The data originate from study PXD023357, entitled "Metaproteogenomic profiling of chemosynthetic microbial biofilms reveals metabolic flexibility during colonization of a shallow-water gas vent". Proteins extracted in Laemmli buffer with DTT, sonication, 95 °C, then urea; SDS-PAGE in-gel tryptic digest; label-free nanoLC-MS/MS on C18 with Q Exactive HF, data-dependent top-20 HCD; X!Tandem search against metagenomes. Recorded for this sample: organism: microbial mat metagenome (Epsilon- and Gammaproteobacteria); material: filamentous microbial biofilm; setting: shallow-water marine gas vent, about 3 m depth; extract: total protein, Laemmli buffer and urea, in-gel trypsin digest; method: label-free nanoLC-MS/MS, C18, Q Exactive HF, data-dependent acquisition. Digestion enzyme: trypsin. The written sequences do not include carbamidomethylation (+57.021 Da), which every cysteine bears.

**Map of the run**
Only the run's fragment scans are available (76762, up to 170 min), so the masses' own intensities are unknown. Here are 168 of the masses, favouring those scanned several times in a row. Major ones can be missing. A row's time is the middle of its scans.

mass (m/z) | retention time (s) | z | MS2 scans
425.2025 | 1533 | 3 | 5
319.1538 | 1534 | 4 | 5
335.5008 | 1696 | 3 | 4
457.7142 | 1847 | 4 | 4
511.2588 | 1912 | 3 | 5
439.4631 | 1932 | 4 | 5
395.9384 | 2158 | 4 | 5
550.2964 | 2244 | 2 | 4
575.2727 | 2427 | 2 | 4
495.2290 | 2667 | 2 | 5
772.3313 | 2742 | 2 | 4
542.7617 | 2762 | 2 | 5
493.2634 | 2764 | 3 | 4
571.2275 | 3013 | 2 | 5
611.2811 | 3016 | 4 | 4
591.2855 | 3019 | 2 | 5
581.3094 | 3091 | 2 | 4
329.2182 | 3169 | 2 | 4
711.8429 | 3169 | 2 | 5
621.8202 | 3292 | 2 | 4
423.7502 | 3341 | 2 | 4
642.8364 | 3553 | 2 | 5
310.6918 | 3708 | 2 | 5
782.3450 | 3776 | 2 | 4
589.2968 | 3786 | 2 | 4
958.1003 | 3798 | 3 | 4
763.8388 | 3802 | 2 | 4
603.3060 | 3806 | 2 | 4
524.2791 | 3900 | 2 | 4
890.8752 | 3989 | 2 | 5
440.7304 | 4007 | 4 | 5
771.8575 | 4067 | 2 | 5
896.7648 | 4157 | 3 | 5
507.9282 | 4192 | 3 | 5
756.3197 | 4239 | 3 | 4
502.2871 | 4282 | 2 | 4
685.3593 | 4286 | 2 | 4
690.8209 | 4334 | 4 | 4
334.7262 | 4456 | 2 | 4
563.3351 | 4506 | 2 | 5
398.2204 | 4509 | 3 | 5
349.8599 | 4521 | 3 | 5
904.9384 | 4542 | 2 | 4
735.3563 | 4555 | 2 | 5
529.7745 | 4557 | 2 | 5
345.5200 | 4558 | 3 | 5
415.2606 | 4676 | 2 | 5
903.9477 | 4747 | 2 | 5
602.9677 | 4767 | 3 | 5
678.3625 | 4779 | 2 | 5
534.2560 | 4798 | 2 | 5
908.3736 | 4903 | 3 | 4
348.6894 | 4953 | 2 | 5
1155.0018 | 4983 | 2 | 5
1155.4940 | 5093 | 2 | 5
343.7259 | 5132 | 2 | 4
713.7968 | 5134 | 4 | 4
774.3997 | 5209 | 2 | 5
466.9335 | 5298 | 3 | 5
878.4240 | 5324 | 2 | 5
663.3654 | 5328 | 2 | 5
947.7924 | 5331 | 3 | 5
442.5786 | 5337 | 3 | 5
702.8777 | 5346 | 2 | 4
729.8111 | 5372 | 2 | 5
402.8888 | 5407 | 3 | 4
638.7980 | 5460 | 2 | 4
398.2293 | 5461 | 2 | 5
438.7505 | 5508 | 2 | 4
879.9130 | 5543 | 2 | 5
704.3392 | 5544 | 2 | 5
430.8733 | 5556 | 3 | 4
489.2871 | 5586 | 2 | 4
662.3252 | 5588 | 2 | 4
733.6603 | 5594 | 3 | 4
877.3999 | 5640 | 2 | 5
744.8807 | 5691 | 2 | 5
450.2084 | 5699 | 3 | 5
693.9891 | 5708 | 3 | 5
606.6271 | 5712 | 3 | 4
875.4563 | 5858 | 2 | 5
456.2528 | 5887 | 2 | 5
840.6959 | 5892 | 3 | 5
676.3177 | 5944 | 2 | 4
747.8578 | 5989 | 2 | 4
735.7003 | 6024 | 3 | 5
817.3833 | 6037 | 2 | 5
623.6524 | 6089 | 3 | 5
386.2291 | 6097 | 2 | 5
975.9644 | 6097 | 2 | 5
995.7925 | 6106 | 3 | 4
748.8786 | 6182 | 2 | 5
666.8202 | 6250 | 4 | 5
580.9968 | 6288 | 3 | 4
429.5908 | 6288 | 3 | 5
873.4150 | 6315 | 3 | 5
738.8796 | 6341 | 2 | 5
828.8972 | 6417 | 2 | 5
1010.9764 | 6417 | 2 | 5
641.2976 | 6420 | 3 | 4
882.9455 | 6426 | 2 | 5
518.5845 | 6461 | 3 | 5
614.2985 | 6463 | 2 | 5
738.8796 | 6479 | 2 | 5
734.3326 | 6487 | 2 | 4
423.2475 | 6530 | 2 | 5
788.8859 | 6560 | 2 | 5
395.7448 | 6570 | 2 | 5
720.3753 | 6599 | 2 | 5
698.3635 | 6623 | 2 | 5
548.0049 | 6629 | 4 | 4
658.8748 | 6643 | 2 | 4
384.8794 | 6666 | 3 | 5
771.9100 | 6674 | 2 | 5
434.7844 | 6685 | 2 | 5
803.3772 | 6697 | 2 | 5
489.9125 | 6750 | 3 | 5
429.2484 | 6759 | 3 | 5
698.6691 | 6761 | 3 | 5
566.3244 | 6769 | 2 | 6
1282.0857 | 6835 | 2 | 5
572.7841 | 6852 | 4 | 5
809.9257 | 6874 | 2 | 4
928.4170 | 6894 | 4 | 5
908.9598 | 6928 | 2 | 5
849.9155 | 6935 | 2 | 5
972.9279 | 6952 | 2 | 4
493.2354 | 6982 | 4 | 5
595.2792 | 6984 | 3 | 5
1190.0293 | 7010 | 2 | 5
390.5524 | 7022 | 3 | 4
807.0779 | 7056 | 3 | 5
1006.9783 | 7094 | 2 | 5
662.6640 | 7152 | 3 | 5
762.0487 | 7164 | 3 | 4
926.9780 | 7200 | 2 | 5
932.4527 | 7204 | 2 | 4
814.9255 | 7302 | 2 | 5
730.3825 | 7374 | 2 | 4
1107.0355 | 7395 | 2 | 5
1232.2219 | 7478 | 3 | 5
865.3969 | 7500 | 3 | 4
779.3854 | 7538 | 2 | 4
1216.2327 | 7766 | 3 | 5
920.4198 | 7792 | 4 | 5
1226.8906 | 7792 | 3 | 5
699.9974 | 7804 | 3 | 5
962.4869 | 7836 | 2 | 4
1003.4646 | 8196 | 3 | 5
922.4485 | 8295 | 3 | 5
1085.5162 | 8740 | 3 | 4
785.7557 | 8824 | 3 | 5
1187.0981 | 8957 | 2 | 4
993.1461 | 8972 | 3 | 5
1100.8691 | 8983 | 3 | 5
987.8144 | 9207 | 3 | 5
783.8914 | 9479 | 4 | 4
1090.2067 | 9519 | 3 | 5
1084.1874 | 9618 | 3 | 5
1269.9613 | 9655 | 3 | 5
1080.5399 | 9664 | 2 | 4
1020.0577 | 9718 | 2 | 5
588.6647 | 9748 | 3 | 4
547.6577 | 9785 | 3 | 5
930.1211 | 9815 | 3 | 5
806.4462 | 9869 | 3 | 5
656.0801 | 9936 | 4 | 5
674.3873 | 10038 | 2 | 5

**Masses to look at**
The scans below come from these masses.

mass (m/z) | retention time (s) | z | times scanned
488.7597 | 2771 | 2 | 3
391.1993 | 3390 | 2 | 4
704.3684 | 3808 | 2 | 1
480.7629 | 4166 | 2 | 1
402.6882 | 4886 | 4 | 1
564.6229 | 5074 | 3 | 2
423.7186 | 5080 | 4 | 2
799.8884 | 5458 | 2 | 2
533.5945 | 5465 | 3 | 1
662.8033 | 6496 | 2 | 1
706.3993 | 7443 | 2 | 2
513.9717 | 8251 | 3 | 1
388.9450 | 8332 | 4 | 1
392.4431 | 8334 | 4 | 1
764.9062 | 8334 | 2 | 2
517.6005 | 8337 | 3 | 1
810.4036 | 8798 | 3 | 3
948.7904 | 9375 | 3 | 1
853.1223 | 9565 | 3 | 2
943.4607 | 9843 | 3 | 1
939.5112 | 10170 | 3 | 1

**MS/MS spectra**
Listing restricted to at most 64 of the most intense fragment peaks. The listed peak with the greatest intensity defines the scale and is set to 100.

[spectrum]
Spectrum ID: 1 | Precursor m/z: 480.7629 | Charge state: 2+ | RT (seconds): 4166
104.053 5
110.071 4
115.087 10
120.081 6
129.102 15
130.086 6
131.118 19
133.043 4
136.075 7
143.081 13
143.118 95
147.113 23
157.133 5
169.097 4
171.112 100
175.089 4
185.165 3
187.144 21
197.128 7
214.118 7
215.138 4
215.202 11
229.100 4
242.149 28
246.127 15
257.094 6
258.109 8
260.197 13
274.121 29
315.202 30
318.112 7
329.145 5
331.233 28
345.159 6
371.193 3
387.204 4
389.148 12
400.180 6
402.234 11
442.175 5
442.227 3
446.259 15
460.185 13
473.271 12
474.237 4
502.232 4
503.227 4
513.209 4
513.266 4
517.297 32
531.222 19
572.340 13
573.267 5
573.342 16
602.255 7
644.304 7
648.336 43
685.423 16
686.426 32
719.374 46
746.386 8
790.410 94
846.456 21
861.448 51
Best hit: VAAAMADALK [0.99]
Explained peaks: 171.112 b2; 143.118 a2; 790.410 y8; 861.448 y9; 719.374 y7; 648.336 y6; 517.297 y5; 242.149 b3; 331.233 y3; 147.113 y1; 446.259 y4; 129.102 y1-H2O; 143.081 int AA; 260.197 y2; 389.148 int AMAD; 115.087 int AA-CO; 258.109 int ADA; 318.112 int MAD; 214.118 int AAA; 130.086 y1-NH3; 345.159 int AAAM; 104.053 Imm-M; 371.193 int ADAL
Another precursor seems to contribute: ICLVASPAK (2+, m/z 479.77): 274.121 b2; 315.202 y3; 387.204 b3; 402.234 y4; 473.271 y5; 572.340 y6; 685.423 y7

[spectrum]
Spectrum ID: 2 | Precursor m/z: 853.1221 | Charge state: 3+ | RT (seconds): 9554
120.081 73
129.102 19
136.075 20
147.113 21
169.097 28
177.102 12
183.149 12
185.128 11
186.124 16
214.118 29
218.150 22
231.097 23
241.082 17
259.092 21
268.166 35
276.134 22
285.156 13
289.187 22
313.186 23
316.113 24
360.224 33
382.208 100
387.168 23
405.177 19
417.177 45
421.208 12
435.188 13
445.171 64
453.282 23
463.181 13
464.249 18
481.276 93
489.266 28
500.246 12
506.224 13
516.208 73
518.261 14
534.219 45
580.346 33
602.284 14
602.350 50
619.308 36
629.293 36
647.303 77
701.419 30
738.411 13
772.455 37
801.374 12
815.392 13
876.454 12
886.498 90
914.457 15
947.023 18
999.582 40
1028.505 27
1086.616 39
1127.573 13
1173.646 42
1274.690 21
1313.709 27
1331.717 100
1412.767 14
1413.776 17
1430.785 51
Best hit: EEGFAIPAVNVVGTSSINAVLEAAAK [0.99]
Explained peaks: 382.208 int PAVN; 1331.717 y14; 481.276 int PAVNV; 886.498 y9; 647.303 b6; 516.208 b5-H2O; 120.081 Imm-F; 445.171 b4-H2O; 1430.785 y15; 602.350 y6; 534.219 b5; 1173.646 y12; 999.582 y10; 1086.616 y11; 772.455 y8; 629.293 b6-H2O; 619.308 a6; 268.166 int PAV; 360.224 y4; 580.346 int PAVNVV; 701.419 y7; 214.118 int VN; 489.266 y5; 169.097 int PA; 1028.505 b10; 1313.709 y14-H2O; 316.113 b3; 231.097 a2; 313.186 int VNV; 218.150 y2; 289.187 y3; 276.134 int GFA; 1274.690 y13; 147.113 y1; 259.092 b2; 129.102 y1-H2O; 405.177 int EGFA; 947.023 y20-H2O++; 1413.776 y15-H2O M+1; 241.082 b2-H2O; 186.124 int VN-CO; 914.457 b9; 1412.767 y15-H2O; 815.392 b8; 1127.573 b11; 463.181 b4; 506.224 a5; 435.188 a4; 285.156 int AVN; 185.128 int AI

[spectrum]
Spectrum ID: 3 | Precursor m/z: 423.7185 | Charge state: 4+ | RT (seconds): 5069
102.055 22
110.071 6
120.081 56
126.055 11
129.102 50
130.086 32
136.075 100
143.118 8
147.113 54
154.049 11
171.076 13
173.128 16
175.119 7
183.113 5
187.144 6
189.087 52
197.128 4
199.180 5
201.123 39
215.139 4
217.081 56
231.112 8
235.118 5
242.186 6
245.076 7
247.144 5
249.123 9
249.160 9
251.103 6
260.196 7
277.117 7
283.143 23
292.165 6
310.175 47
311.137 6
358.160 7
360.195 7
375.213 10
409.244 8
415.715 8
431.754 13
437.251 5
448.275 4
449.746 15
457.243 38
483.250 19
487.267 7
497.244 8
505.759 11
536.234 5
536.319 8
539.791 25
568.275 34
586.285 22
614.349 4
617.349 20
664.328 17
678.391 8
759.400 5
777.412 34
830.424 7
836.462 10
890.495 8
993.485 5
Best hit: SELKKEDYLEFYK [0.99]
Explained peaks: 136.075 Imm-Y; 120.081 Imm-F; 217.081 b2; 147.113 y1; 189.087 a2; 129.102 y1-H2O; 310.175 y2; 457.243 y3; 568.275 y4-H2O; 130.086 y1-NH3; 283.143 int FY-CO; 102.055 Imm-E; 586.285 y4; 249.123 int EF-CO; 415.715 b7++; 497.244 b8++; 277.117 int EF; 245.076 int ED; 830.424 b7; 311.137 int FY; 242.186 int LK; 292.165 y2-H2O; 993.485 b8; 536.234 int KEDY

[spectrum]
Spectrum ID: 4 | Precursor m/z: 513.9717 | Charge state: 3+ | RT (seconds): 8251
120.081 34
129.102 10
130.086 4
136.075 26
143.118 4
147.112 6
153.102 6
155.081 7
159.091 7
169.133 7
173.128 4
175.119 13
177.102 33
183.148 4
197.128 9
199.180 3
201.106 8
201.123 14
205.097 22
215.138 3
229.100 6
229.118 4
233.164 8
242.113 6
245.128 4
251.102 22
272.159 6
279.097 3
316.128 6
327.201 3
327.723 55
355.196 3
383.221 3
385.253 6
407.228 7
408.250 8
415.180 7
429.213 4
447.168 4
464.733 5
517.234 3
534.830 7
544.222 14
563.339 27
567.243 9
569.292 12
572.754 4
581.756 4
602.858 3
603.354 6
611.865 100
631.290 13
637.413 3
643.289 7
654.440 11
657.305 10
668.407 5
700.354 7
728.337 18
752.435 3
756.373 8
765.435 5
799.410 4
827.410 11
Best hit: GFLPGSLVDVR[Methyl]PIR [0.85]
Explained peaks: 611.865 y11++; 327.723 y5++; 120.081 Imm-F; 177.102 a2; 563.339 y10++; 205.097 b2; 201.123 int SL; 175.119 y1; 569.292 int PGSLVD; 654.440 y5; 534.830 y9++; 155.081 int PG; 603.354 y11-NH3++; 385.253 y3; 242.113 int PGS; 668.407 y12++; 173.128 int SL-CO; 355.196 int LPGS; 752.435 y6-NH3; 602.858 y11-H2O++; 637.413 y5-NH3

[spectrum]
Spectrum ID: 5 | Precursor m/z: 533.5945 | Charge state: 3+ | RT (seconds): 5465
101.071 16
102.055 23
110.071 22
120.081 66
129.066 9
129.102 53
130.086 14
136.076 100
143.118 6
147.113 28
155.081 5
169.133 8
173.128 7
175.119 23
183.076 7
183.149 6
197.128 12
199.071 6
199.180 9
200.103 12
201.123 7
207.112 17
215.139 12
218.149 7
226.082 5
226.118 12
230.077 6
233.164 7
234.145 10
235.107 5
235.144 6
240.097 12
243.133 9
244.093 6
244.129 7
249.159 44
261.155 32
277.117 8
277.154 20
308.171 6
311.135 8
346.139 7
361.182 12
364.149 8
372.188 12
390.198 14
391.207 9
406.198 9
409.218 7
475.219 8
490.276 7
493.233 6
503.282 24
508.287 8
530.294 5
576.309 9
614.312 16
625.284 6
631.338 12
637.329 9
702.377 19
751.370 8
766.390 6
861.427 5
Best hit: YIESFEQAQLENK [0.99]
Explained peaks: 136.076 Imm-Y; 120.081 Imm-F; 129.102 y1-H2O; 249.159 a2; 261.155 y2; 147.113 y1; 503.282 y4; 102.055 Imm-E; 277.154 b2; 702.377 y6; 207.112 int SF-CO; 614.312 y5-NH3; 101.071 Imm-Q; 130.086 y1-NH3; 390.198 y3; 200.103 int QA; 372.188 y3-H2O; 215.139 int IE-CO; 631.338 y5; 406.198 b3; 243.133 int IE; 277.117 int FE; 475.219 b4-H2O; 364.149 int ESF; 244.129 y2-NH3; 346.139 int ESF-H2O; 244.093 int EN; 493.233 b4; 226.082 int EN-H2O; 235.107 int SF

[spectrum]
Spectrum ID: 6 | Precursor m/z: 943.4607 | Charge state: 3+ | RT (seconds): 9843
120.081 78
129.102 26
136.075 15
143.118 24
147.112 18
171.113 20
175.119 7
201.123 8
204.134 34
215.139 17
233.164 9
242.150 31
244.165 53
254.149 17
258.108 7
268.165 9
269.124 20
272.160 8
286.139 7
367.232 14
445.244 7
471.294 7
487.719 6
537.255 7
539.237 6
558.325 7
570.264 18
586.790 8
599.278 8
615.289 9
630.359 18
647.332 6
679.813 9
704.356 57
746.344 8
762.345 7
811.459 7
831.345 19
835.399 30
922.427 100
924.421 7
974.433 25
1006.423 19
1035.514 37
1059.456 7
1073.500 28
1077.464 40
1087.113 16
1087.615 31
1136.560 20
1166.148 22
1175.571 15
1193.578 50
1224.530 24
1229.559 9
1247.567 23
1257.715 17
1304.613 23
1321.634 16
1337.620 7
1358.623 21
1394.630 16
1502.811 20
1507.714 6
Best hit: AVPTGTQNFMEAFIQGTISMGNDTIGK [0.99]
Explained peaks: 922.427 y9; 120.081 Imm-F; 704.356 y7; 1193.578 y12; 1035.514 y10; 204.134 y2; 242.150 int IQ; 835.399 y8; 129.102 y1-H2O; 143.118 a2; 1304.613 y13-NH3; 1247.567 b12; 171.113 b2; 1136.560 y11; 147.112 y1; 215.139 int TI; 254.149 int GTI-H2O; 1394.630 b13; 1321.634 y13; 1175.571 y12-H2O; 1229.559 b12-H2O; 268.165 b3; 272.160 int GTI; 201.123 y4-NH3++; 599.278 int PTGTQN; 1507.714 b14; 647.332 y6

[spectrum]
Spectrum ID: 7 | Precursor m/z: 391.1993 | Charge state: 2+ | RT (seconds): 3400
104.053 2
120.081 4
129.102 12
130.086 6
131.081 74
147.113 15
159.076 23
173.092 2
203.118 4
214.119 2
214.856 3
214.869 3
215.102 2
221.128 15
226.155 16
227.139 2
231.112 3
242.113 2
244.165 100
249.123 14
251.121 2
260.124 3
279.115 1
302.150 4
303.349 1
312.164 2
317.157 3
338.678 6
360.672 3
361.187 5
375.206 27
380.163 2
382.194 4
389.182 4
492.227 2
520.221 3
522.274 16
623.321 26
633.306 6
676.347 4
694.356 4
Best hit: SATFMPK [0.99]
Explained peaks: 244.165 y2; 131.081 a2; 375.206 y3; 623.321 y5; 159.076 b2; 226.155 y2-H2O; 522.274 y4; 147.113 y1; 221.128 int TF-CO; 249.123 int TF; 129.102 y1-H2O; 130.086 y1-NH3; 338.678 y6-H2O++; 120.081 Imm-F; 694.356 y6; 389.182 b4-H2O; 382.194 prec-H2O++; 676.347 y6-H2O; 231.112 int TF-H2O; 520.221 b5-H2O; 260.124 b3; 104.053 Imm-M; 242.113 b3-H2O; 251.121 int FM-CO; 312.164 y5++; 173.092 int AT; 380.163 int TFM; 227.139 y2-NH3; 279.115 int FM

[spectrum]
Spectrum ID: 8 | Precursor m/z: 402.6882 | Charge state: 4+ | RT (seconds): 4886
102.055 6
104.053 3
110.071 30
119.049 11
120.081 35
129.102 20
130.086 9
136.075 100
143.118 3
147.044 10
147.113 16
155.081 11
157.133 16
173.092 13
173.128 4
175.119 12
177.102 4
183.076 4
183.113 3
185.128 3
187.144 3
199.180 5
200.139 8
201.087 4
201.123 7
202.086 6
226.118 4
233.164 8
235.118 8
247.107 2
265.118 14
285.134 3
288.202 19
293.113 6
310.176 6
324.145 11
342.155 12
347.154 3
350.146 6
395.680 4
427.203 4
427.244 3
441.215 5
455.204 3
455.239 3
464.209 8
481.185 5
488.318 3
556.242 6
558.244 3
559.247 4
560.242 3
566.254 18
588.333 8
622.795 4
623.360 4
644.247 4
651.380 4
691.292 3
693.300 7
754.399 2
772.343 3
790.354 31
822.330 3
Best hit: YEALGFHPHDMYK [0.99]
Explained peaks: 136.075 Imm-Y; 120.081 Imm-F; 790.354 y6; 110.071 Imm-H; 129.102 y1-H2O; 566.254 y9++; 157.133 int AL-CO; 147.113 y1; 265.118 a2; 173.092 int EA-CO; 342.155 int GFH; 130.086 y1-NH3; 235.118 int HP; 464.209 y7++; 693.300 y5; 310.176 y2; 102.055 Imm-E; 556.242 y4; 350.146 int PHD; 293.113 b2; 441.215 y3; 481.185 int PHDM; 395.680 y6++; 622.795 y10++; 183.076 int EA-H2O; 201.087 int EA; 644.247 int PHDMY; 347.154 y5++; 285.134 int FH; 185.128 int AL; 455.239 int LGFH; 772.343 y6-H2O; 104.053 Imm-M; 455.204 y7-H2O++

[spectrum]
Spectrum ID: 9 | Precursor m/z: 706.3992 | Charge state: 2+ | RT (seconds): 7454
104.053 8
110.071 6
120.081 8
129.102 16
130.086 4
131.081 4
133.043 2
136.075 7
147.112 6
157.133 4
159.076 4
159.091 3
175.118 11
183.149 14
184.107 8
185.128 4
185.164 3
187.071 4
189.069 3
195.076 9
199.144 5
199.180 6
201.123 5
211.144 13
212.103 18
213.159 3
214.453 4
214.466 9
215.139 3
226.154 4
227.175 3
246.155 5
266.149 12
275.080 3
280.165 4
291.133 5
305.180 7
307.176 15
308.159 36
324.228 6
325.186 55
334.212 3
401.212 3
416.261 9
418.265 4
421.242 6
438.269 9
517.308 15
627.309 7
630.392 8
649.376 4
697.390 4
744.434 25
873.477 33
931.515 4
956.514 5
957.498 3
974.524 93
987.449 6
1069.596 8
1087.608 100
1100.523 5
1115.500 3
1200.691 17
Best hit: NPILTENITGLAR [0.99]
Explained peaks: 1087.608 y10; 974.524 y9; 325.186 b3; 308.159 b3-NH3; 873.477 y8; 744.434 y7; 212.103 b2; 1200.691 y11; 307.176 b3-H2O; 517.308 y5; 183.149 int PI-CO; 211.144 int PI; 175.118 y1; 438.269 b4; 195.076 b2-NH3; 416.261 y4; 630.392 y6; 184.107 a2; 1069.596 y10-H2O; 199.180 int IL-CO; 421.242 b4-NH3; 324.228 int PIL; 246.155 y2; 956.514 y9-H2O; 185.128 int LA; 159.076 int TG; 697.390 prec-H2O++; 649.376 y12++; 131.081 int TG-CO; 157.133 int LA-CO; 957.498 y9-NH3; 227.175 int IL; 215.139 int LT

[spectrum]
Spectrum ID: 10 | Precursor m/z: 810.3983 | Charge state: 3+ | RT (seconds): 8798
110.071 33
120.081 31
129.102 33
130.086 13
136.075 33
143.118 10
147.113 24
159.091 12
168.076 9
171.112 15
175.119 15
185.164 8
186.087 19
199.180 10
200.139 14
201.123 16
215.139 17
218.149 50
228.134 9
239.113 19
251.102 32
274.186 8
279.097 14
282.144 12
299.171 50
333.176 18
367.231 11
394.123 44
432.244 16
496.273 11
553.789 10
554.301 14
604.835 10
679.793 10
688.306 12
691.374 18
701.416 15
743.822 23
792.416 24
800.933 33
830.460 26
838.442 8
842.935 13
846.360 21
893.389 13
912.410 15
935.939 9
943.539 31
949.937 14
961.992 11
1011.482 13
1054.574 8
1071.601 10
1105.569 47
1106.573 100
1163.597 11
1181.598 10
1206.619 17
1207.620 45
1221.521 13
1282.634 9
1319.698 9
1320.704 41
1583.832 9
Best hit: DYDITHTPMFHQVE[Methyl]GLVVDAK [0.35]
Explained peaks: 218.149 y2; 394.123 b3; 110.071 Imm-H; 129.102 y1-H2O; 136.075 Imm-Y; 251.102 a2; 120.081 Imm-F; 943.539 y9; 147.113 y1; 792.416 y14++; 743.822 b12++; 846.360 b7; 239.113 int TH; 333.176 y3; 215.139 int IT; 432.244 y4; 201.123 y2-NH3; 171.112 int GL; 701.416 y7; 279.097 b2; 949.937 b16++; 200.139 y2-H2O; 130.086 y1-NH3; 842.935 y15++; 1221.521 b10; 893.389 b15++; 961.992 y17++; 679.793 b11++; 143.118 int GL-CO; 1071.601 y10; 604.835 y11++; 1583.832 y14; 228.134 int QV; 1054.574 y10-NH3

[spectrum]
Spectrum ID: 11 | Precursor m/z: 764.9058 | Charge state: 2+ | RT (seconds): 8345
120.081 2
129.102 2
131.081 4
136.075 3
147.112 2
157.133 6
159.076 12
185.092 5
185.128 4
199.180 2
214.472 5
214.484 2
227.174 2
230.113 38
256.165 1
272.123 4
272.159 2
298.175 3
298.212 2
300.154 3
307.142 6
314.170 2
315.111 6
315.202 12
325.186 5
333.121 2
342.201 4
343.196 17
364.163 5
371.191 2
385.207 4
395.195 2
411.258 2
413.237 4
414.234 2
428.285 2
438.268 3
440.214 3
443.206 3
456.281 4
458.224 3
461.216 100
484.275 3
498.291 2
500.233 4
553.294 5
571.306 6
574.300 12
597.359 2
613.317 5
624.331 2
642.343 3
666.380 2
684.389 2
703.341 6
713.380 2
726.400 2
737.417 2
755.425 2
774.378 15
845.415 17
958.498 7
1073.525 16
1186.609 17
Best hit: SAAILDLAAEIPGCK [0.99]
Explained peaks: 461.216 y4; 230.113 b3; 845.415 y8; 343.196 b4; 1186.609 y11; 1073.525 y10; 774.378 y7; 159.076 b2; 315.202 a4; 574.300 y5; 958.498 y9; 571.306 b6; 315.111 int PGC; 307.142 y2; 703.341 y6; 157.133 int AI-CO; 364.163 y3; 325.186 b4-H2O; 553.294 b6-H2O; 413.237 int AILD; 131.081 a2; 185.128 int AI; 342.201 int ILD; 385.207 int LAAE; 272.123 int AAE; 456.281 b5; 300.154 int DLA; 443.206 y4-H2O; 438.268 b5-H2O; 755.425 b8; 129.102 y1-H2O; 666.380 b7-H2O; 199.180 int IL-CO; 147.112 y1; 371.191 int DLAA; 737.417 b8-H2O; 684.389 b7; 314.170 int AEI; 428.285 a5; 298.212 int AIL; 227.174 int IL; 256.165 int AAI

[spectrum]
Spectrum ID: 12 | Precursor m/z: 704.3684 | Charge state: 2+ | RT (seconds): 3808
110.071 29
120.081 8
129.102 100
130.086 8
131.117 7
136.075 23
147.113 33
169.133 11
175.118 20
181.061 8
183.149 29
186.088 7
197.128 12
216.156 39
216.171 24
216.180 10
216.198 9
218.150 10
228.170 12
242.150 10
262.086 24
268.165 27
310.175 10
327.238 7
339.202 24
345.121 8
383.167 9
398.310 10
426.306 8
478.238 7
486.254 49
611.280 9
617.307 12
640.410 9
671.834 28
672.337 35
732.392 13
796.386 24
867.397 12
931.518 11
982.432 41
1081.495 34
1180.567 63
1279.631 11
Best hit: KVVVDYSGPNMAK [0.99]
Explained peaks: 129.102 y1-H2O; 1180.567 y11; 982.432 y9; 1081.495 y10; 147.113 y1; 136.075 Imm-Y; 867.397 y8; 617.307 y6; 228.170 b2; 1279.631 y12; 398.310 a4; 218.150 y2; 426.306 b4; 130.086 y1-NH3; 327.238 b3

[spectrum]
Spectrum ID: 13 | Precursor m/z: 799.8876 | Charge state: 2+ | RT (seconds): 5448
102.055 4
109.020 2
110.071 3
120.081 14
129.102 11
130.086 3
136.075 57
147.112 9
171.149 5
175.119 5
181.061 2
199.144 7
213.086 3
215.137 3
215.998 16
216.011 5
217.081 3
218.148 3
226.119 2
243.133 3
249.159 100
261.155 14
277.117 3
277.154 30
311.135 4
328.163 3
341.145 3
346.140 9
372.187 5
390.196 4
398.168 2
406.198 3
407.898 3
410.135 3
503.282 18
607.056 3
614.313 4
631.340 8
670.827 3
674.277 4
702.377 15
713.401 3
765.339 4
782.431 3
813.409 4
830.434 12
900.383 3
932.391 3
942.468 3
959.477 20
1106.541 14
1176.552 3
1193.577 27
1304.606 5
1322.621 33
Same neutral mass as scan 5, at another charge and at about the same time. The peaks in common include scan 5's b2, b3, y1, y2, y3, y4, y5 and y6.
Best hit: YIESFEQAQLENK [0.99]
Explained peaks: 249.159 a2; 136.075 Imm-Y; 1322.621 y11; 277.154 b2; 1193.577 y10; 959.477 y8; 503.282 y4; 702.377 y6; 1106.541 y9; 261.155 y2; 120.081 Imm-F; 830.434 y7; 129.102 y1-H2O; 147.112 y1; 631.340 y5; 372.187 y3-H2O; 1304.606 y11-H2O; 390.196 y3; 813.409 y7-NH3; 614.313 y5-NH3; 102.055 Imm-E; 243.133 int IE; 215.137 int IE-CO; 217.081 int ES; 1176.552 y10-NH3; 277.117 int FE; 328.163 int QAQ; 406.198 b3; 130.086 y1-NH3

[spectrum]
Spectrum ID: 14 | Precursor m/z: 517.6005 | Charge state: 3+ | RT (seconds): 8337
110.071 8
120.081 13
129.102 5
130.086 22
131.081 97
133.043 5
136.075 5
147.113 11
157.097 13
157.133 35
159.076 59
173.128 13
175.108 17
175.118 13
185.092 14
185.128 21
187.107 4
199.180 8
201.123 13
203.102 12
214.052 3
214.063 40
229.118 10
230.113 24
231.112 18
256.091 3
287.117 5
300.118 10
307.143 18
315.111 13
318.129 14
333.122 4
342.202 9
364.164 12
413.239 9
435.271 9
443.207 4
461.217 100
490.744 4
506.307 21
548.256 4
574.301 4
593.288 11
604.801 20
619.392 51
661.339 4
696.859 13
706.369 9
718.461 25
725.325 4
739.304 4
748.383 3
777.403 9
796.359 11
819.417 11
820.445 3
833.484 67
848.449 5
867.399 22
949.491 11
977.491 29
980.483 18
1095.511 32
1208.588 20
Relative to scan 11, the neutral mass is about 21.98 Da heavier. Shared peaks include that scan's b2, b3, y1, y2, y3, y4 and y5. Moved by the same mass: that scan's y6 to 725.325, y7 to 796.359, y8 to 867.399, y9 to 980.483, y10 to 1095.511.
Best hit: SAAILDLAAEIPGCK and a sodium ion in place of a proton (+21.982 Da), position not fixed by the fragments [0.90]
Explained peaks: 461.217 y4; 131.081 a2; 159.076 b2; 157.133 int AI-CO; 1095.511 y10; 977.491 b10; 230.113 b3; 867.399 y8; 130.086 y1-NH3; 185.128 int AI; 604.801 y11++; 1208.588 y11; 307.143 y2; 980.483 y9; 231.112 y4++; 201.123 int LD-CO; 696.859 y13++; 315.111 int PGC; 364.164 y3; 147.113 y1; 796.359 y7; 949.491 a10; 229.118 int LD; 342.202 int ILD; 413.239 int AILD; 129.102 y1-H2O; 133.043 Imm-C(cam); 661.339 y12++; 548.256 y10++; 443.207 y4-H2O; 725.325 y6; 490.744 y9++; 574.301 y5

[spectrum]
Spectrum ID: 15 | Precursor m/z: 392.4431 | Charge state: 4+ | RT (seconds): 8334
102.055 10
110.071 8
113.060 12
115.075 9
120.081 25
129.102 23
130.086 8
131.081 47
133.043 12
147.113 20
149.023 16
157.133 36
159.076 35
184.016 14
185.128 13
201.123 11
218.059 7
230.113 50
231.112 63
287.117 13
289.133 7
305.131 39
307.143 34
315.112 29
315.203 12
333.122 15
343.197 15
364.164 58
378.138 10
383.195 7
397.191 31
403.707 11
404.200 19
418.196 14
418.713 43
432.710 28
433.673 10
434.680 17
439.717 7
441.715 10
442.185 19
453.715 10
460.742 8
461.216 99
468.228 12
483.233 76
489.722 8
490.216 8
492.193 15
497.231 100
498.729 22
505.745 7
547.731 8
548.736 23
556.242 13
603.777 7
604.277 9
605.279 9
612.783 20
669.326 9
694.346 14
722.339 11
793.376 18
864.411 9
Compared with scan 11, the neutral mass is about 37.95 Da heavier. The peaks in common include scan 11's b2, b3, b4, y1, y2, y3 and y4. Moved by the same mass: that scan's b7 to 722.339, b8 to 793.376.
Best hit: SAAILDLAAEIPGCK, carrying a calcium ion in place of two protons (+37.947 Da) at an undetermined site [0.90]
Explained peaks: 461.216 y4; 231.112 y4++; 364.164 y3; 230.113 b3; 131.081 a2; 159.076 b2; 307.143 y2; 315.112 int PGC; 129.102 y1-H2O; 612.783 y11++; 147.113 y1; 793.376 b8; 343.197 b4; 694.346 a7; 556.242 y10++; 133.043 Imm-C(cam); 315.203 a4; 722.339 b7; 102.055 Imm-E; 604.277 y11-H2O++ M+1; 864.411 b9; 669.326 y12++; 130.086 y1-NH3; 547.731 y10-NH3++; 289.133 y2-H2O; 603.777 y11-H2O++

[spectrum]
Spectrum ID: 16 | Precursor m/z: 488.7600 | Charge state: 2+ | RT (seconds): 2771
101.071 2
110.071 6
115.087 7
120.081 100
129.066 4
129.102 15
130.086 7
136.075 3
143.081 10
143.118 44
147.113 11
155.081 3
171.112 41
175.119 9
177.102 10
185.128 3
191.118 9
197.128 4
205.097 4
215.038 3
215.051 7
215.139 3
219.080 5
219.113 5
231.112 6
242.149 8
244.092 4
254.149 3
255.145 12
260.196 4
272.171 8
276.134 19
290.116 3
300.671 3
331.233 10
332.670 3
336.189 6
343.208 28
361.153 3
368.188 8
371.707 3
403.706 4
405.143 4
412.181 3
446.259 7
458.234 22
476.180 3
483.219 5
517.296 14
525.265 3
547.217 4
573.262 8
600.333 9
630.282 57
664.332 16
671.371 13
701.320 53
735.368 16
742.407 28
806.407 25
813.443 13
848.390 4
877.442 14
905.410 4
Relative to scan 1, the neutral mass is about 15.99 Da heavier. Shared peaks include that scan's b2, b3, y1, y2, y3, y4 and y5. Moved by the same mass: that scan's y6 to 664.332, y7 to 735.368, y8 to 806.407, y9 to 877.442.
Best hit: VAAAM[Oxidation]ADALK [0.99]
Explained peaks: 143.118 a2; 171.112 b2; 742.407 y8-CH4SO; 806.407 y8; 735.368 y7; 664.332 y6; 129.102 y1-H2O; 517.296 y5; 877.442 y9; 671.371 y7-CH4SO; 813.443 y9-CH4SO; 147.113 y1; 331.233 y3; 600.333 y6-CH4SO; 242.149 b3; 368.188 y7++; 130.086 y1-NH3; 446.259 y4; 336.189 y7-CH4SO++; 403.706 y8++; 260.196 y2; 405.143 int AM[Oxidation]AD; 300.671 y6-CH4SO++; 290.116 int AAM[Oxidation]; 332.670 y6++; 361.153 int AAAM[Oxidation]; 371.707 y8-CH4SO++

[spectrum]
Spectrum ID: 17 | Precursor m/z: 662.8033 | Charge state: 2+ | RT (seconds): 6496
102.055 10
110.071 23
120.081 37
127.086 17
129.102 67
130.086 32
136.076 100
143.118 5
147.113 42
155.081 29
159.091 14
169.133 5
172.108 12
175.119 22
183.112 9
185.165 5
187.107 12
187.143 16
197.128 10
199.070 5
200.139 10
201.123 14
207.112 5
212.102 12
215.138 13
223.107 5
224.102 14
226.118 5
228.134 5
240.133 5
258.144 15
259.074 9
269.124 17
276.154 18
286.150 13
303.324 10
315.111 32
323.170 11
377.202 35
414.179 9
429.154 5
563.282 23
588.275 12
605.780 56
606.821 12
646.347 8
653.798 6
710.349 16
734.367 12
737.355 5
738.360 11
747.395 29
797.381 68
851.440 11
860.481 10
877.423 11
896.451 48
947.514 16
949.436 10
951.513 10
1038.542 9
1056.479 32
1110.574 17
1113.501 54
Best hit: GGPGCVSFWTEK [0.99]
Explained peaks: 797.381 y6; 129.102 y1-H2O; 605.780 y10++; 1113.501 y9; 896.451 y7; 147.113 y1; 120.081 Imm-F; 377.202 y3; 1056.479 y8; 130.086 y1-NH3; 315.111 int PGC; 155.081 int GP; 563.282 y4; 276.154 y2; 127.086 int GP-CO; 269.124 b4; 710.349 y5; 258.144 y2-H2O; 159.091 Imm-W; 212.102 b3; 187.107 int VS; 102.055 Imm-E; 414.179 int PGCV; 653.798 prec-H2O++; 429.154 b5

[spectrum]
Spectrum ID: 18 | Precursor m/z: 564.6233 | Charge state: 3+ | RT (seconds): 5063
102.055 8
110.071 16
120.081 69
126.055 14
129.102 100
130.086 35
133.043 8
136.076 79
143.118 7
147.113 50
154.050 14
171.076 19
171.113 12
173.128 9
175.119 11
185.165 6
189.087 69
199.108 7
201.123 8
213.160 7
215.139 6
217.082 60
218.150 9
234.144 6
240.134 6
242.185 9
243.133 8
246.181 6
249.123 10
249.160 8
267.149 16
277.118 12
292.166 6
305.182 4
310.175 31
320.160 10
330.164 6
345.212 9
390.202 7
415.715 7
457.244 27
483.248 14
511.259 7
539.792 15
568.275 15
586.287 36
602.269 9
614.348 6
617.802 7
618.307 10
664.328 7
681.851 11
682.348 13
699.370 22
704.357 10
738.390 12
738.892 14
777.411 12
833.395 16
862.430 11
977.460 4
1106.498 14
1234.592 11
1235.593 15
Same neutral mass as scan 3, at another charge and at about the same time. Recurring here: that scan's b2, b7++, y1, y2, y3 and y4.
Best hit: SELKKEDYLEFYK [0.99]
Explained peaks: 129.102 y1-H2O; 136.076 Imm-Y; 189.087 a2; 120.081 Imm-F; 217.082 b2; 147.113 y1; 586.287 y4; 130.086 y1-NH3; 310.175 y2; 457.244 y3; 699.370 y5; 1235.593 y9 M+1; 568.275 y4-H2O; 738.892 y11++ M+1; 1106.498 y8; 682.348 y5-NH3; 277.118 int EF; 738.390 y11++; 862.430 y6; 681.851 y10++; 1234.592 y9; 618.307 b10++; 249.123 int EF-CO; 242.185 int LK; 102.055 Imm-E; 243.133 int EL; 617.802 y9++; 390.202 int LEF; 415.715 b7++; 215.139 int EL-CO; 292.166 y2-H2O; 330.164 b3; 977.460 y7

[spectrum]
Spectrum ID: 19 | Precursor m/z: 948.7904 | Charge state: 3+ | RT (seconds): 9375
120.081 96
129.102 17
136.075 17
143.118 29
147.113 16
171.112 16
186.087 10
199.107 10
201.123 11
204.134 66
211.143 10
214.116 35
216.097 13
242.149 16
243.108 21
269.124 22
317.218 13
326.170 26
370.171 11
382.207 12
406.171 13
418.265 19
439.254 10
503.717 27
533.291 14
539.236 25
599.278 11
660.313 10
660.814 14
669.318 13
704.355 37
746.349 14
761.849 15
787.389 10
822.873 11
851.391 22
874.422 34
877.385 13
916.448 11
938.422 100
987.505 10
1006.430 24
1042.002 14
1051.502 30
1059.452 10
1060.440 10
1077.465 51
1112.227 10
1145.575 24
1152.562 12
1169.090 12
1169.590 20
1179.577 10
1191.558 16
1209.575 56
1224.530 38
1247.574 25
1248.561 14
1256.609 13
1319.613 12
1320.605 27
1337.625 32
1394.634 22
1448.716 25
Against scan 6, this peptide measures about 15.99 Da heavier. Shared peaks include that scan's b2, b12, b13, y1, y2 and y7. Shifted by that mass: that scan's y8 to 851.391, y9 to 938.422, y10 to 1051.502, y11 to 1152.562, y12 to 1209.575.
Best hit: AVPTGTQNFMEAFIQGTISM[Oxidation]GNDTIGK [0.99]
Explained peaks: 938.422 y9; 120.081 Imm-F; 204.134 y2; 1209.575 y12; 704.355 y7; 874.422 y9-CH4SO; 1337.625 y13; 1051.502 y10; 143.118 a2; 1320.605 y13-NH3; 1247.574 b12; 1145.575 y12-CH4SO; 851.391 y8; 1394.634 b13; 243.108 int QN; 418.265 y4; 129.102 y1-H2O; 242.149 int IQ; 1191.558 y12-H2O; 171.112 b2; 147.113 y1; 660.814 y13-H2O++ M+1; 533.291 y5; 317.218 y3; 669.318 y13++; 1152.562 y11; 1319.613 y13-H2O; 599.278 int PTGTQN; 201.123 y4-NH3++; 916.448 b9; 987.505 y10-CH4SO; 660.313 y13-H2O++; 199.107 int PT; 186.087 int QG; 787.389 y8-CH4SO

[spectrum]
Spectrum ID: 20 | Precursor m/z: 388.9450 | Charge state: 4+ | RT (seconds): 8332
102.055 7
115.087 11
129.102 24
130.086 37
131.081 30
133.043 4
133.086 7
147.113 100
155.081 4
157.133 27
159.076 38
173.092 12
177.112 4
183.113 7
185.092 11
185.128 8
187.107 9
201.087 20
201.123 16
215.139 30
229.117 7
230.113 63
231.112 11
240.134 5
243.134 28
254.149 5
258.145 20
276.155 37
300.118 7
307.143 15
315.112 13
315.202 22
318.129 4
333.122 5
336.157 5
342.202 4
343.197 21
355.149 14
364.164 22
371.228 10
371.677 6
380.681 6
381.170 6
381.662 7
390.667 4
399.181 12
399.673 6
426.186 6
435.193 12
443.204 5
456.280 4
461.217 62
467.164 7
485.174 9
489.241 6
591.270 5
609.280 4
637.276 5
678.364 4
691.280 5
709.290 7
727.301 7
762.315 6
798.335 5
Compared with scan 11, the neutral mass is about 23.95 Da heavier. Recurring here: scan 11's b2, b3, b4, b5, y1, y2, y3 and y4. Moved by the same mass: scan 11's y6 to 727.301, y7 to 798.335.
Best hit: SAAILDLAAEIPGCK with an aluminium ion in place of three protons (+23.958 Da) (unlocalised) [0.90]
Explained peaks: 147.113 y1; 230.113 b3; 461.217 y4; 159.076 b2; 130.086 y1-NH3; 131.081 a2; 157.133 int AI-CO; 129.102 y1-H2O; 364.164 y3; 315.202 a4; 343.197 b4; 201.123 int LD-CO; 307.143 y2; 355.149 y6-H2O++; 315.112 int PGC; 435.193 y8++; 231.112 y4++; 185.128 int AI; 709.290 y6-H2O; 727.301 y6; 229.117 int LD; 426.186 y8-H2O++; 399.673 y7++; 798.335 y7; 443.204 y4-H2O; 155.081 int PG; 390.667 y7-H2O++; 342.202 int ILD; 456.280 b5; 133.043 Imm-C(cam)

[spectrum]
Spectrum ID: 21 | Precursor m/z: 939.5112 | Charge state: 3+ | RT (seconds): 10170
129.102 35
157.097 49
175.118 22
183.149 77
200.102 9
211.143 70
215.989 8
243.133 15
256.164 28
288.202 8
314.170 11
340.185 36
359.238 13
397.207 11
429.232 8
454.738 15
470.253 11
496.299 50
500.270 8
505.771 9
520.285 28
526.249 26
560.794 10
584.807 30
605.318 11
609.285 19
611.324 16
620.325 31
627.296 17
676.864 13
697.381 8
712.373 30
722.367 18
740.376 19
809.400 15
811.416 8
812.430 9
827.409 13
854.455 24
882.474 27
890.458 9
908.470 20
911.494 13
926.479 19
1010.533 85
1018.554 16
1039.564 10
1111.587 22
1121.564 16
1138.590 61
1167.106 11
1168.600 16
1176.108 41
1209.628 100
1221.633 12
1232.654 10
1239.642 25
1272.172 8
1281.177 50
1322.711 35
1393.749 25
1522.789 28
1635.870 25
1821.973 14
Best hit: no reliable match

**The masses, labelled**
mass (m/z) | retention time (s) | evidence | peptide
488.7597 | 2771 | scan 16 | VAAAM[Oxidation]ADALK
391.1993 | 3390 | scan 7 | SATFMPK
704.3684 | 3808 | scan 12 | KVVVDYSGPNMAK
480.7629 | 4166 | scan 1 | VAAAMADALK
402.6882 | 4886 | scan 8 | YEALGFHPHDMYK
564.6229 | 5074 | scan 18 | SELKKEDYLEFYK
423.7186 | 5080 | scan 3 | SELKKEDYLEFYK
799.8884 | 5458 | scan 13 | YIESFEQAQLENK
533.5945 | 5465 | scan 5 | YIESFEQAQLENK
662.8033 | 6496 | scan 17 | GGPGCVSFWTEK
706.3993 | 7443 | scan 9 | NPILTENITGLAR
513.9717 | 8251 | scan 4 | GFLPGSLVDVR[Methyl]PIR
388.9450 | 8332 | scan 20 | SAAILDLAAEIPGCK with an aluminium ion in place of three protons (+23.958 Da) (unlocalised)
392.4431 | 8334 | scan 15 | SAAILDLAAEIPGCK + a calcium ion in place of two protons (+37.947 Da) (site open)
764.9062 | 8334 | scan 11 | SAAILDLAAEIPGCK
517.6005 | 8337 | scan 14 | SAAILDLAAEIPGCK plus a sodium ion in place of a proton (+21.982 Da), site not determined
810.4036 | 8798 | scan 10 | DYDITHTPMFHQVE[Methyl]GLVVDAK (only a guess)
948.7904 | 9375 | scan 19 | AVPTGTQNFMEAFIQGTISM[Oxidation]GNDTIGK
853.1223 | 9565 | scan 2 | EEGFAIPAVNVVGTSSINAVLEAAAK
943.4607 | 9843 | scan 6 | AVPTGTQNFMEAFIQGTISMGNDTIGK
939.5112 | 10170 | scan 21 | unknown